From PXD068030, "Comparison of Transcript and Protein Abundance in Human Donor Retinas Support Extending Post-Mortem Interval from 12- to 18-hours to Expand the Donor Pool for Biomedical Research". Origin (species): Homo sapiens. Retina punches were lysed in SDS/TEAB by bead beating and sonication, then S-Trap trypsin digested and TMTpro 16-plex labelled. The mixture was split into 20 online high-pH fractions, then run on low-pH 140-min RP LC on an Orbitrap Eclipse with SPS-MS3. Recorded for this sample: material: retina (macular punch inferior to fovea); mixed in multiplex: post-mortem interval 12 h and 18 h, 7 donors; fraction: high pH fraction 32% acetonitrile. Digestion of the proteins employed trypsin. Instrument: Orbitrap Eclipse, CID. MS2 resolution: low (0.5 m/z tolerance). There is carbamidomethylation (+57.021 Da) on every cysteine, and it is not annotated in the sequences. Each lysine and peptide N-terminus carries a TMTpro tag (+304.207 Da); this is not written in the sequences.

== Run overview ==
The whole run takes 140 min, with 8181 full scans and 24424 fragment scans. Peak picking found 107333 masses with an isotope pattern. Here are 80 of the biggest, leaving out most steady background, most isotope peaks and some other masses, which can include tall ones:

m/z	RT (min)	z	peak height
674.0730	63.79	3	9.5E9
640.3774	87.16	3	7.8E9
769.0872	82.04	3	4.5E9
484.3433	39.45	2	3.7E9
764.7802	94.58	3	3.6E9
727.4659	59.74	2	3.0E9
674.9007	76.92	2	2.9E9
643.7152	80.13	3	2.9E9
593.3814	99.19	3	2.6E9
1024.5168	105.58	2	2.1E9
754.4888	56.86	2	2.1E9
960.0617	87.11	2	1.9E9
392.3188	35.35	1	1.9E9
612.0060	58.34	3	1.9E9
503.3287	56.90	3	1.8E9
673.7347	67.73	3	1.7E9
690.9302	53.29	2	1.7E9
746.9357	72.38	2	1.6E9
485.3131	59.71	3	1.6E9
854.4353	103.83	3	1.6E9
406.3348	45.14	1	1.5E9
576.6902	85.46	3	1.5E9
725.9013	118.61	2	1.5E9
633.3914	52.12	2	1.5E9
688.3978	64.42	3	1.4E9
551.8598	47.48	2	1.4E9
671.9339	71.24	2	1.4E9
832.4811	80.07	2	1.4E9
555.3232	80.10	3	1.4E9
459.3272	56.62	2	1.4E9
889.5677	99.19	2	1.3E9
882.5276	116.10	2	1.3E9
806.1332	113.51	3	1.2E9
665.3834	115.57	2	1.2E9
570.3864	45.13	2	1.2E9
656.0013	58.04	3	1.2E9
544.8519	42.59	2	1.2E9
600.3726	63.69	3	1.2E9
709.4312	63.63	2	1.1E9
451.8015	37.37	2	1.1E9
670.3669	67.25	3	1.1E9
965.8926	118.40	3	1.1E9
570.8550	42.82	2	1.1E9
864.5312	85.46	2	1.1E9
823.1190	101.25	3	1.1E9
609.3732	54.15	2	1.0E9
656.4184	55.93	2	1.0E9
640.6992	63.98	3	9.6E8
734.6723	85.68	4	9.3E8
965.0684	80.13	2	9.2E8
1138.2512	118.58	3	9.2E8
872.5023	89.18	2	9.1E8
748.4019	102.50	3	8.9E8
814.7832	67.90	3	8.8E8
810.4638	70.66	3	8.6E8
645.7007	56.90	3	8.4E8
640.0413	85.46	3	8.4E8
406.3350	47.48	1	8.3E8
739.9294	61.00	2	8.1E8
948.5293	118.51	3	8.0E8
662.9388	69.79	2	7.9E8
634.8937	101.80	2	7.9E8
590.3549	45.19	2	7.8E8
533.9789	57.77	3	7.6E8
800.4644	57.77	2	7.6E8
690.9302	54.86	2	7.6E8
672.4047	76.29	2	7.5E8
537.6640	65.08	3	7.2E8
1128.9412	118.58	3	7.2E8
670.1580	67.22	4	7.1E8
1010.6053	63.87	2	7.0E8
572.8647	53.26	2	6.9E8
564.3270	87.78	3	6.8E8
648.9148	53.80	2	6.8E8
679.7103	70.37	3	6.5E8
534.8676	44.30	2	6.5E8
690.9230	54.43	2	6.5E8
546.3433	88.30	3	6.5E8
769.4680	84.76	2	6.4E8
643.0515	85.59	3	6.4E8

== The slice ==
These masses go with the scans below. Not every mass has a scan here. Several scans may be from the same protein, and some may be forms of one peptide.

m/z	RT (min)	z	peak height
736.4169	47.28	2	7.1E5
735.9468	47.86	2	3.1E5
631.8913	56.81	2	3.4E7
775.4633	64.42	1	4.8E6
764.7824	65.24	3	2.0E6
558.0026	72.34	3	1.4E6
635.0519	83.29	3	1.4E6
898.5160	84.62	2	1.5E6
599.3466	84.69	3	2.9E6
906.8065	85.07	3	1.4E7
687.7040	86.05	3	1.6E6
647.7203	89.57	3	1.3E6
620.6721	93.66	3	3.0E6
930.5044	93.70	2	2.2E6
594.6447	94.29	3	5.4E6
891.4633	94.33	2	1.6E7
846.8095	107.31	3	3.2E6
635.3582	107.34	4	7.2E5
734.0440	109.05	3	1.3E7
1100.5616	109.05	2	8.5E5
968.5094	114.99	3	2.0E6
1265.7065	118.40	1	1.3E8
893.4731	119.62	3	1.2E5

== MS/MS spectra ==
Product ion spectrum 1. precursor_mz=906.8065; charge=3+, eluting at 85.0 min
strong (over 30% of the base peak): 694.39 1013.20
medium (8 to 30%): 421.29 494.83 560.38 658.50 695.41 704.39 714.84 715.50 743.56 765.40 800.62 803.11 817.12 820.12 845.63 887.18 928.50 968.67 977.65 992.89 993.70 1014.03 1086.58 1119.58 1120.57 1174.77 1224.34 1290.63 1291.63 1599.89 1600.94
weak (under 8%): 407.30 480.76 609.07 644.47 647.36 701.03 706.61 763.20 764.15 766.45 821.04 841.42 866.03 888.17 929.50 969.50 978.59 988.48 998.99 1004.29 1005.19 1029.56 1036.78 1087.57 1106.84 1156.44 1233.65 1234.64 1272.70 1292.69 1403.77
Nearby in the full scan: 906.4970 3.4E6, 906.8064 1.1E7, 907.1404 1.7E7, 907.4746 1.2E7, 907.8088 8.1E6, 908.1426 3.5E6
Peptide call: LNDGHFMPVLGFGTYAPPEVPR
How sure: 99%
Other candidates: none
Source protein: Aldo-keto reductase family 1 member C3 (AKR1C3, P42330) (or a close relative)
Ions assigned: y6 694.39 | y7 765.40 | y8 928.50 | y9 1029.56 | y10 1086.58 | y11 1233.65 | y12 1290.63 | y13 1403.77 | y15 1599.89 | y15(2+) 800.62 | y16(2+) 866.03 | y19(2+) 1036.78 | b3 647.36 | b4 704.39 | b5 841.42 | b5(2+) 421.29 | b6 988.48 | b6(2+) 494.83 | b7 1119.58 | b7(2+) 560.38 | b9(2+) 658.50 | b10(2+) 714.84 | b11(2+) 743.56 | b12(2+) 817.12 | b13(2+) 845.63 | b15(2+) 977.65 | b16(2+) 1013.20 | b19(2+) 1174.77 | b20(2+) 1224.34 | y18-H2O(2+) 998.99 | b14-H2O(2+) 887.18 | b15-H2O(2+) 968.67 | y6 isotope 695.41 | y7 isotope 766.45 | y8 isotope 929.50 | y10 isotope 1087.57 | b7 isotope 1120.57 | y11 isotope 1234.64 | y12 isotope 1291.63 | y15 isotope 1600.94

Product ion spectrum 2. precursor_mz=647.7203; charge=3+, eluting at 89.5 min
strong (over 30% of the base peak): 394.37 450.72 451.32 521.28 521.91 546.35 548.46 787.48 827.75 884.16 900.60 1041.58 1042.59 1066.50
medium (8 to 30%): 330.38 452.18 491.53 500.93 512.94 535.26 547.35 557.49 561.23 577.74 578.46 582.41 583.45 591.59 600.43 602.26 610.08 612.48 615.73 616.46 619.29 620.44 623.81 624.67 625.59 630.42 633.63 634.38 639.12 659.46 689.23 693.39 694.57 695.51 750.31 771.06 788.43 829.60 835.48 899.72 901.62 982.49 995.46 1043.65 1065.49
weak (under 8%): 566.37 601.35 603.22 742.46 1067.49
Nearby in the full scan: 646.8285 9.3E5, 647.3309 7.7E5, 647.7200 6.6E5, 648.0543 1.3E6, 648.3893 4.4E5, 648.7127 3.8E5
Peptide call: LQIQLPDSVNQLLR
How sure: 90%
Other candidates: none
Source protein: Transmembrane protein 214 (TMEM214, Q6NUQ4)
Ions assigned: y6 742.46 | y7 829.60 | y9 1041.58 | y9(2+) 521.28 | y10(2+) 577.74 | b2 546.35 | b3 659.46 | b4 787.48 | b5 900.60 | b8(2+) 600.43 | b11(2+) 771.06 | b12(2+) 827.75 | b13(2+) 884.16 | b8-H2O(2+) 591.59 | b2 isotope 547.35 | b4 isotope 788.43 | b5 isotope 901.62 | y9 isotope 1042.59

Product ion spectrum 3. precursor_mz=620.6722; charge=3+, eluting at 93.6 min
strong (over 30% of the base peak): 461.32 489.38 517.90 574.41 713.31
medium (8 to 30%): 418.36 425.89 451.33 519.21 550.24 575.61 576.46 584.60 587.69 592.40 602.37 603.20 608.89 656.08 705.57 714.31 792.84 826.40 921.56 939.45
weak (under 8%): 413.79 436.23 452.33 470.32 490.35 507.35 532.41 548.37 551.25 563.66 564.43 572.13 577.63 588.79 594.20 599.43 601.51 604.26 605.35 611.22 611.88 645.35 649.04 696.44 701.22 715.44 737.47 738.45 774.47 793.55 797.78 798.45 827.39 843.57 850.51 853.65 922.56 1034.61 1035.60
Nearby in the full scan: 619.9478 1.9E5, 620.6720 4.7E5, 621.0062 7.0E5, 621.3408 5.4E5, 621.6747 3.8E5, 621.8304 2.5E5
Peptide call: VFGELAILYNCTR
How sure: 99%
Other candidates: none
Source protein: cGMP-dependent protein kinase 1 (PRKG1, Q13976)
Ions assigned: y3 436.23 | y4 550.24 | y5 713.31 | y6 826.40 | y6(2+) 413.79 | y7 939.45 | y7(2+) 470.32 | b4 737.47 | b5 850.51 | b5(2+) 425.89 | b6 921.56 | b6(2+) 461.32 | b7 1034.61 | b7(2+) 517.90 | b8(2+) 574.41 | b9(2+) 656.08 | b11(2+) 792.84 | y5 isotope 714.31 | b4 isotope 738.45 | y6 isotope 827.39 | b6 isotope 922.56 | b7 isotope 1035.60

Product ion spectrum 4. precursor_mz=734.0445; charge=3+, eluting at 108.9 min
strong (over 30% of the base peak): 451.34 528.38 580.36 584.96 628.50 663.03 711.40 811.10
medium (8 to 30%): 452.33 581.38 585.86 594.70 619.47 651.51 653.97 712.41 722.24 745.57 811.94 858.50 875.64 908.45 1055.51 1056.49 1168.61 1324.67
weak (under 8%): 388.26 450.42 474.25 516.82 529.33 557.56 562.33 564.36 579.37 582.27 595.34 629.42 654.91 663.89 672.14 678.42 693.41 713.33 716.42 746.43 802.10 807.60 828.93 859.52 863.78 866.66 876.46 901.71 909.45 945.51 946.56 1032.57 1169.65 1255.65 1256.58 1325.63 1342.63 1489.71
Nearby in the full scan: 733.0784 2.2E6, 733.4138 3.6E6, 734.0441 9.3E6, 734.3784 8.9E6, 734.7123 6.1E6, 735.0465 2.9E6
Peptide call: MEIDDFLSSFMEK
How sure: 99%
Other candidates: none
Source protein: Vacuolar protein sorting-associated protein 37A (VPS37A, Q8NEZ2)
Ions assigned: y1 451.34 | y2 580.36 | y3 711.40 | y4 858.50 | y5 945.51 | y6 1032.57 | y6(2+) 516.82 | b3 678.42 | b5 908.45 | b6 1055.51 | b6(2+) 528.38 | b7 1168.61 | b7(2+) 584.96 | b8 1255.65 | b8(2+) 628.50 | b9 1342.63 | b10 1489.71 | b10(2+) 745.57 | b11(2+) 811.10 | b12(2+) 875.64 | y2-H2O 562.33 | y3-H2O 693.41 | y7-H2O(2+) 564.36 | b8-H2O(2+) 619.47 | b9-H2O 1324.67 | b9-H2O(2+) 663.03 | y1 isotope 452.33 | y2 isotope 581.38 | y3 isotope 712.41 | y4 isotope 859.52 | b5 isotope 909.45 | y5 isotope 946.56 | b6 isotope 1056.49 | b7 isotope 1169.65 | b8 isotope 1256.58 | b9-H2O isotope 1325.63

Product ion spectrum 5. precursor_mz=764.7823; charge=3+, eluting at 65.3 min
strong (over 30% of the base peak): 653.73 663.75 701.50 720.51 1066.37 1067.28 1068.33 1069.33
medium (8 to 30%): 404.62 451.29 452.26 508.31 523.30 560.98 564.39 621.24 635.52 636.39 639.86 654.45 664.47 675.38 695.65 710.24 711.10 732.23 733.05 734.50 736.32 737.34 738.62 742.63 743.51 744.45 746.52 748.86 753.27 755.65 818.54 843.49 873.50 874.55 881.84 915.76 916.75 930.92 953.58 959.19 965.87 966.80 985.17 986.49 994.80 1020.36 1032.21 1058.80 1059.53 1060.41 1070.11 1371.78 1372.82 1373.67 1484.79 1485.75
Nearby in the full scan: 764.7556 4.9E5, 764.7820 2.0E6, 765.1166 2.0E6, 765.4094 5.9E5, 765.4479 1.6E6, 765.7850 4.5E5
Peptide call: AKPTNWIEGTQAVLR
How sure: 99%
Other candidates: none
Source protein: Nectin-1 (NECTIN1, Q15223)
Ions assigned: y7 744.45 | y8 873.50 | y9 986.49 | y13 1484.79 | y14(2+) 959.19 | y14(3+) 639.86 | b5(2+) 560.98 | b6(2+) 653.73 | b12(2+) 953.58 | b14(2+) 1059.53 | b7-H2O(2+) 701.50 | y8 isotope 874.55 | y13 isotope 1485.75

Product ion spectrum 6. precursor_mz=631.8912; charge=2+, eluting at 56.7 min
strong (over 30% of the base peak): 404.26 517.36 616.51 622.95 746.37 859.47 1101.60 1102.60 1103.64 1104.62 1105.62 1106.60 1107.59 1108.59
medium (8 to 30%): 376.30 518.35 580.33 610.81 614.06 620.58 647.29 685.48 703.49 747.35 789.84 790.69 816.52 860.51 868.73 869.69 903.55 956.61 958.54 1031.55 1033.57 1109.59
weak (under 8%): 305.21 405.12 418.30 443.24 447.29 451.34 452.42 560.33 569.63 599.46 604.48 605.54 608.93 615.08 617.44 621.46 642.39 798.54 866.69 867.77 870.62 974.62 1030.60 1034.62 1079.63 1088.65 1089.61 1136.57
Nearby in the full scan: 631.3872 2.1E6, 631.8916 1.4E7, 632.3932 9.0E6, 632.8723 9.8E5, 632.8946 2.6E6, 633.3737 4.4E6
Peptide call: VLVSLSAGGR
How sure: 99%
Other candidates: none
Source protein: Annexin A4 (ANXA4, P09525)
Ions assigned: y5 447.29 | y6 560.33 | y7 647.29 | y8 746.37 | y9 859.47 | b1 404.26 | b2 517.36 | b3 616.51 | b4 703.49 | b5 816.52 | b6 903.55 | b7 974.62 | b8 1031.55 | b9 1088.65 | b4-H2O 685.48 | b5-H2O 798.54 | b7-H2O 956.61 | a1 376.30 | p-H2O(2+) 622.95 | b1 isotope 405.12 | b3 isotope 617.44 | y8 isotope 747.35 | y9 isotope 860.51 | b9 isotope 1089.61

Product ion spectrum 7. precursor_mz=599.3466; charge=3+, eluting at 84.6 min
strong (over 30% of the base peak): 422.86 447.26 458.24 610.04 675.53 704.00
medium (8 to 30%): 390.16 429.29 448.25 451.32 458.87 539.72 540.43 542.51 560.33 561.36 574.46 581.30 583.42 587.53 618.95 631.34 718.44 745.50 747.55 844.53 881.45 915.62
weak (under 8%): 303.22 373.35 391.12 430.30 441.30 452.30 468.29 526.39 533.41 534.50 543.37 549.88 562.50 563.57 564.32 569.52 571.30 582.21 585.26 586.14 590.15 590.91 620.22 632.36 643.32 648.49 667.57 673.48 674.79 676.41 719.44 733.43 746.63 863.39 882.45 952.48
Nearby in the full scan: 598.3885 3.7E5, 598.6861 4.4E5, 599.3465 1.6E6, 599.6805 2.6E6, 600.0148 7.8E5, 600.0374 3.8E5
Peptide call: DIVLVAYSALGSQR
How sure: 99%
Other candidates: none
Source protein: Aldo-keto reductase family 1 member C3 (AKR1C3, P42330) (or a close relative)
Ions assigned: y2 303.22 | y3 390.16 | y4 447.26 | y5 560.33 | y6 631.34 | y7 718.44 | y8 881.45 | y8(2+) 441.30 | y9 952.48 | y10(2+) 526.39 | b2 533.41 | b4 745.50 | b5 844.53 | b5(2+) 422.86 | b6 915.62 | b7(2+) 539.72 | b9(2+) 618.95 | b10(2+) 675.53 | b11(2+) 704.00 | b12(2+) 747.55 | y4-H2O 429.29 | b9-H2O(2+) 610.04 | b8-H2O(2+) or y11-NH3(2+) 574.46 | y3 isotope 391.12 | y4 isotope 448.25 | y5 isotope 561.36 | y7 isotope 719.44 | b4 isotope 746.63 | y8 isotope 882.45

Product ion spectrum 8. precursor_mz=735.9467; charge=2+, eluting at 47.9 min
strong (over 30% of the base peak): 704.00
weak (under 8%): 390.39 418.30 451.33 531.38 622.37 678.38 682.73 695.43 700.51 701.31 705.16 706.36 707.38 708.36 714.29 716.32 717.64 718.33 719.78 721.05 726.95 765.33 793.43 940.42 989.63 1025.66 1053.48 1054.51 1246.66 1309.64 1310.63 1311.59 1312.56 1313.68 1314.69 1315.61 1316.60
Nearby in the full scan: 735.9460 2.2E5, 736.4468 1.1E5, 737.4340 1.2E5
Peptide call: ILM[Oxidation]SPSAK
How sure: 90%
Other candidates: none
Source protein: Inositol polyphosphate-5-phosphatase A (INPP5A, Q14642)
Ions assigned: y1 451.33 | y4 706.36 | y5 793.43 | y6 940.42 | y7 1053.48 | b1 418.30 | b2 531.38 | b3 678.38 | b4 765.33 | p-H2O(2+) 726.95 | y4 isotope 707.38 | y7 isotope 1054.51

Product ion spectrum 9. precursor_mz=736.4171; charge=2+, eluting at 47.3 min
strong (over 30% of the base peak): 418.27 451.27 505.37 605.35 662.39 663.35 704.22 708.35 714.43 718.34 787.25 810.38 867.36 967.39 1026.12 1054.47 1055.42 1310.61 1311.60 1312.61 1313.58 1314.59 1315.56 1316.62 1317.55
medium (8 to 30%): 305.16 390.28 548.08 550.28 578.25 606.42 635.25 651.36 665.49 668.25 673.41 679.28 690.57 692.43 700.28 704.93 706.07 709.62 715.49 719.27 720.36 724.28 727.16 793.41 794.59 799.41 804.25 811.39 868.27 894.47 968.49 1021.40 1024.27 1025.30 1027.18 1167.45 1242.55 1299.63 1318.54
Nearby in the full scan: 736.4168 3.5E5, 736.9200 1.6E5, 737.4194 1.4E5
Peptide call: LCTMGPGK
How sure: 99%
Other candidates: none
Source protein: cGMP-dependent protein kinase 1 (PRKG1, Q13976)
Ions assigned: y1 451.27 | y3 605.35 | y4 662.39 | y5 793.41 | y6 894.47 | y7 1054.47 | b1 418.27 | b2 578.25 | b3 679.28 | b4 810.38 | b5 867.36 | b7 1021.40 | a1 390.28 | a2 550.28 | a3 651.36 | y3 isotope 606.42 | y4 isotope 663.35 | y5 isotope 794.59 | b4 isotope 811.39 | b5 isotope 868.27 | y7 isotope 1055.42

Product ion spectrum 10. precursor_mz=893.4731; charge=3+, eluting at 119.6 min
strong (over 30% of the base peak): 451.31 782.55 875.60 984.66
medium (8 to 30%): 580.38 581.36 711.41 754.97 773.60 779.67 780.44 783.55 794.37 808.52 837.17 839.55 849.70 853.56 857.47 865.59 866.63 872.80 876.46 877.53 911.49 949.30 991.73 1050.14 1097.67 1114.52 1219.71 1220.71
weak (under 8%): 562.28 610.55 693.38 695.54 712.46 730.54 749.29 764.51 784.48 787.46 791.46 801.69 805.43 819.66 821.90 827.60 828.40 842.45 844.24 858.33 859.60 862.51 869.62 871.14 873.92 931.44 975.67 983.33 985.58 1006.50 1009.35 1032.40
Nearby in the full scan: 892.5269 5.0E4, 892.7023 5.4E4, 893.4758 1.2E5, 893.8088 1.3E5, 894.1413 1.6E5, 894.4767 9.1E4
Peptide call: VIFDIVDLCTTWEAMEK
How sure: 99%
Other candidates: none
Source protein: Aldo-keto reductase family 1 member C3 (AKR1C3, P42330)
Ions assigned: y1 451.31 | y2 580.38 | y3 711.41 | y5 911.49 | y6 1097.67 | y9(2+) 730.54 | b6 991.73 | b8 1219.71 | b8(2+) 610.55 | b11(2+) 791.46 | b13(2+) 949.30 | b14(2+) 984.66 | b15(2+) 1050.14 | b16(2+) 1114.52 | y2-H2O 562.28 | y3-H2O 693.38 | y4-H2O 764.51 | b12-H2O(2+) 875.60 | y4 or b11-H2O(2+) 782.55 | y2 isotope 581.36 | y3 isotope 712.46 | b8 isotope 1220.71

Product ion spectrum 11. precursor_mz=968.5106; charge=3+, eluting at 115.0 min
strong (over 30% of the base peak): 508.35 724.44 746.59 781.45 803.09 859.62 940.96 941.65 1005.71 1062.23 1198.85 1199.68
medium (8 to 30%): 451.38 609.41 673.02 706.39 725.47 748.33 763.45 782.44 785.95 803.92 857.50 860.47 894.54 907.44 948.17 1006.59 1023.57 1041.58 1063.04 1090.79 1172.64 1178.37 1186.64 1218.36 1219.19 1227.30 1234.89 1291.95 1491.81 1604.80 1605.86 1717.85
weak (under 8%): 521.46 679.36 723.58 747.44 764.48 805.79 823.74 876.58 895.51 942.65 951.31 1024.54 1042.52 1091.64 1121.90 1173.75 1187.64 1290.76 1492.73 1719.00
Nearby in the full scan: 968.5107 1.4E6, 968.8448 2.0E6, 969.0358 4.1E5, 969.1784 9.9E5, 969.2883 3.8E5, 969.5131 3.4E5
Peptide call: FQNYLAMDGFLLYELGDTGK
How sure: 99%
Other candidates: none
Source protein: Protein disulfide-isomerase TMX3 (TMX3, Q96JJ7)
Ions assigned: y1 451.38 | y2 508.35 | y3 609.41 | y4 724.44 | y5 781.45 | y6 894.54 | y7 1023.57 | y8 1186.64 | b4 857.50 | b6 1041.58 | b6(2+) 521.46 | b7 1172.64 | b9(2+) 673.02 | b10 1491.81 | b10(2+) 746.59 | b11 1604.80 | b11(2+) 803.09 | b12 1717.85 | b12(2+) 859.62 | b13(2+) 940.96 | b14(2+) 1005.71 | b15(2+) 1062.23 | b16(2+) 1090.79 | b18(2+) 1198.85 | b19(2+) 1227.30 | y4-H2O 706.39 | y5-H2O 763.45 | y6-H2O 876.58 | b19-H2O(2+) or y19-NH3(2+) 1218.36 | y4 isotope 725.47 | y5 isotope 782.44 | y6 isotope 895.51 | b6 isotope 1042.52 | b7 isotope 1173.75 | y8 isotope 1187.64 | b10 isotope 1492.73 | b11 isotope 1605.86 | b12 isotope 1719.00

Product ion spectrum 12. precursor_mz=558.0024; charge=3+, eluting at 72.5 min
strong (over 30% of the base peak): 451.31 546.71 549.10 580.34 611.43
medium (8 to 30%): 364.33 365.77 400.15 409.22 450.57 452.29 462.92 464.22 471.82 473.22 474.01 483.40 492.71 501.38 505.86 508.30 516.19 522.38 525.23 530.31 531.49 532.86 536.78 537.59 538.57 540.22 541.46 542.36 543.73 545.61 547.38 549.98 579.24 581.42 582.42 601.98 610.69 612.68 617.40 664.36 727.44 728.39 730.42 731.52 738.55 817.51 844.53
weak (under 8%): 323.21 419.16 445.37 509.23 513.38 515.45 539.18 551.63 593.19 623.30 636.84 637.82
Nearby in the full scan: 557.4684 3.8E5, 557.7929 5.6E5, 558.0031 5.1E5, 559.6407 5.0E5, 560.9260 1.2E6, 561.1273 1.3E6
Peptide call: AGAILSQFEK
How sure: 99%
Other candidates: none
Source protein: Protein LZIC (LZIC, Q8WZA0)
Ions assigned: y1 451.31 | y2 580.34 | y3 727.44 | y5(2+) 471.82 | b4 617.40 | b5 730.42 | b5(2+) 365.77 | b6 817.51 | b6(2+) 409.22 | b8(2+) 546.71 | b9(2+) 611.43 | y1 isotope 452.29 | y2 isotope 581.42 | y3 isotope 728.39 | b5 isotope 731.52

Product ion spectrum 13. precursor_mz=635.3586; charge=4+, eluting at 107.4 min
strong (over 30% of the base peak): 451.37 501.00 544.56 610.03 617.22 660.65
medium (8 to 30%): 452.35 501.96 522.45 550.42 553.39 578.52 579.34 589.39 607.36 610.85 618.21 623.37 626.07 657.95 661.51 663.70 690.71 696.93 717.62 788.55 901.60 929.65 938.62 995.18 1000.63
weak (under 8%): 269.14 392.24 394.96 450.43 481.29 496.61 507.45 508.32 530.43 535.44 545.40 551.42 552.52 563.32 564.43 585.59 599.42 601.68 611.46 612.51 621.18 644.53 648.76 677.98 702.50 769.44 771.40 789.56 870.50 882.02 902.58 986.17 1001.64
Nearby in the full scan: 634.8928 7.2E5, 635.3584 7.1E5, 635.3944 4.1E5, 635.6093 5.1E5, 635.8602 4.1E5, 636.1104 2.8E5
Peptide call: WDSLEGLLTCEPGLLVK
How sure: 90%
Other candidates: none
Source protein: Ankyrin repeat domain-containing protein SOWAHC (SOWAHC, Q53LP3)
Ions assigned: y1 451.37 | y2 550.42 | y3 663.70 | y10(2+) 717.62 | b8(2+) 610.03 | b9(2+) 660.65 | b13(2+) 882.02 | b14(2+) 938.62 | b15(2+) 995.18 | b4-H2O 788.55 | b14-H2O(2+) 929.65 | y1 isotope 452.35 | y2 isotope 551.42 | b4-H2O isotope 789.56

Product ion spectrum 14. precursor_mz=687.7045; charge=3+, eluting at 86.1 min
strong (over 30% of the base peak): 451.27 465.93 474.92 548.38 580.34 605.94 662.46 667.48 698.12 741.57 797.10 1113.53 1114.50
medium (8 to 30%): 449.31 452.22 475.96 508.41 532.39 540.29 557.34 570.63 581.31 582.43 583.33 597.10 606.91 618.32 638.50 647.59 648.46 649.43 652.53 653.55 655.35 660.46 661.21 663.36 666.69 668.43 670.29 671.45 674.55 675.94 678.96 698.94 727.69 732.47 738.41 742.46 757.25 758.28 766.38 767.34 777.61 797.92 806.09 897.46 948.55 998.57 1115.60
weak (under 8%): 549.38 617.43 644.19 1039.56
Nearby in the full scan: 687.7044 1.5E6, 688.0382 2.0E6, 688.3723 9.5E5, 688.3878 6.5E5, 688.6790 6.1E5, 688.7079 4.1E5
Peptide call: FGAWMTDPLASEK
How sure: 99%
Other candidates: none
Source protein: Noelin-3 (OLFM3, Q96PB7)
Ions assigned: y1 451.27 | y3 667.48 | y4 738.41 | y6 948.55 | y6(2+) 474.92 | y7(2+) 532.39 | y9(2+) 648.46 | b4 766.38 | b5 897.46 | b6 998.57 | b7 1113.53 | b7(2+) 557.34 | b8(2+) 605.94 | b9(2+) 662.46 | b10(2+) 698.12 | b7-H2O(2+) 548.38 | y2 or b3 580.34 | b11-H2O(2+) or y10-H2O(2+) 732.47 | y10(2+) or b11(2+) 741.57 | y3 isotope 668.43 | b7 isotope 1114.50

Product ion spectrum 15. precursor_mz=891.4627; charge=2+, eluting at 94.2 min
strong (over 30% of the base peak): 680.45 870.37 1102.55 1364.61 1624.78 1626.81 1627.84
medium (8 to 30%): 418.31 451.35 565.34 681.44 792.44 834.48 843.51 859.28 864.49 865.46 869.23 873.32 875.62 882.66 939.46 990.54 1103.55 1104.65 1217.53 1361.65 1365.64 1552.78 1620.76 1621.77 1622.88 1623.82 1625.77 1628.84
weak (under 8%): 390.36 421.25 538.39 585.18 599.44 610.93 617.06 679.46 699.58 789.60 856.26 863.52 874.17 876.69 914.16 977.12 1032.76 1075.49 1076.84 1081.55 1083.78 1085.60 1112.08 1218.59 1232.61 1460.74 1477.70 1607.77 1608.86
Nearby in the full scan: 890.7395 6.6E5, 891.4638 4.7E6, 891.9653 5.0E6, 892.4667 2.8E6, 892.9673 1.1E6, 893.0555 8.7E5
Peptide call: LFDYFNQEVFR
How sure: 99%
Other candidates: none
Source protein: Inositol polyphosphate-5-phosphatase A (INPP5A, Q14642)
Ions assigned: y3 421.25 | y6 792.44 | y7 939.46 | y8 1102.55 | y9 1217.53 | y10 1364.61 | b1 418.31 | b2 565.34 | b3 680.45 | b4 843.51 | b5 990.54 | b7 1232.61 | b8 1361.65 | b9 1460.74 | b10 1607.77 | y8-NH3 1085.60 | a1 390.36 | p-H2O(2+) 882.66 | b3 isotope 681.44 | y8 isotope 1103.55 | y9 isotope 1218.59 | y10 isotope 1365.64 | b10 isotope 1608.86

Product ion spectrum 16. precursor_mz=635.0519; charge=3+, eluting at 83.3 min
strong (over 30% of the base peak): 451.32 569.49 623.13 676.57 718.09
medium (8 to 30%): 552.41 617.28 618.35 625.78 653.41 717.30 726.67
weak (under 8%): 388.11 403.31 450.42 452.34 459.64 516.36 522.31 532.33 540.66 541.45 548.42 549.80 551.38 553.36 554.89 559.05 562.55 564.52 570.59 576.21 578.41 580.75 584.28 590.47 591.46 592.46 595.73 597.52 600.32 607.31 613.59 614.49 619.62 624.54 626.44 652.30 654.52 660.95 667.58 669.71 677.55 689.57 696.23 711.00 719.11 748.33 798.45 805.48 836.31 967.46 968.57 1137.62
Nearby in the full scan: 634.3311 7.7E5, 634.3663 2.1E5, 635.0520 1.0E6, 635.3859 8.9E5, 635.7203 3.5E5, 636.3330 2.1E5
Peptide call: SLLAYDLGLTTK
How sure: 99%
Other candidates: none
Source protein: Myeloid cell nuclear differentiation antigen (MNDA, P41218)
Ions assigned: y1 451.32 | y2 552.41 | y3 653.41 | b4 689.57 | b6 967.46 | b8 1137.62 | b8(2+) 569.49 | b9(2+) 625.78 | b10(2+) 676.57 | b11(2+) 726.67 | b11-H2O(2+) 718.09 | a3 590.47 | b9-H2O(2+) or b9-NH3(2+) 617.28 | y1 isotope 452.34 | y2 isotope 553.36 | y3 isotope 654.52

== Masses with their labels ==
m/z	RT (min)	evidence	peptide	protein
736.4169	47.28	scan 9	LCTMGPGK	PRKG1
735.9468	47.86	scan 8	ILM[Oxidation]SPSAK	INPP5A
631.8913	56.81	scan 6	VLVSLSAGGR	ANXA4
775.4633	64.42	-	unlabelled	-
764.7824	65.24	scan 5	AKPTNWIEGTQAVLR	NECTIN1
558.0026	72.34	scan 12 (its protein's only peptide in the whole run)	AGAILSQFEK	LZIC (rests on one peptide)
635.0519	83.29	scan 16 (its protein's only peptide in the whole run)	SLLAYDLGLTTK	MNDA (rests on one peptide)
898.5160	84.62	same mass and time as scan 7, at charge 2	DIVLVAYSALGSQR	AKR1C3 (or a close relative)
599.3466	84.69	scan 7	DIVLVAYSALGSQR	AKR1C3 (or a close relative)
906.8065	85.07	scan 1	LNDGHFMPVLGFGTYAPPEVPR	AKR1C3 (or a close relative)
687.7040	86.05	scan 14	FGAWMTDPLASEK	OLFM3
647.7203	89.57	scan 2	LQIQLPDSVNQLLR	TMEM214
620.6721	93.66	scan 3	VFGELAILYNCTR	PRKG1
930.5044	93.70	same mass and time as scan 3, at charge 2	VFGELAILYNCTR	PRKG1
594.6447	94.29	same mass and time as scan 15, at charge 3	LFDYFNQEVFR	INPP5A
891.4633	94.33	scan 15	LFDYFNQEVFR	INPP5A
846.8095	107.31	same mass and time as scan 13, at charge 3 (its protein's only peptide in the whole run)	WDSLEGLLTCEPGLLVK	SOWAHC (rests on one peptide)
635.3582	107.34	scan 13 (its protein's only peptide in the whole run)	WDSLEGLLTCEPGLLVK	SOWAHC (rests on one peptide)
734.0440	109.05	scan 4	MEIDDFLSSFMEK	VPS37A
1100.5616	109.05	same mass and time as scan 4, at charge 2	MEIDDFLSSFMEK	VPS37A
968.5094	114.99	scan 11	FQNYLAMDGFLLYELGDTGK	TMX3
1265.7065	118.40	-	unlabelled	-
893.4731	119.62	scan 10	VIFDIVDLCTTWEAMEK	AKR1C3

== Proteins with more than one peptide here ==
- Scans 1, 7 and 10: 3 peptides of Aldo-keto reductase family 1 member C3 (AKR1C3, P42330). These scans cover residues 10-31, 137-153 and 210-223 of its 323 residues. 2 of the peptides could also come from a close relative.
- Scans 3 and 9: 2 peptides of cGMP-dependent protein kinase 1 (PRKG1, Q13976). These scans cover residues 157-177 of its 671 residues.
- Scans 8 and 15: 2 peptides of Inositol polyphosphate-5-phosphatase A (INPP5A, Q14642). These scans cover residues 285-295 and 351-358 of its 412 residues.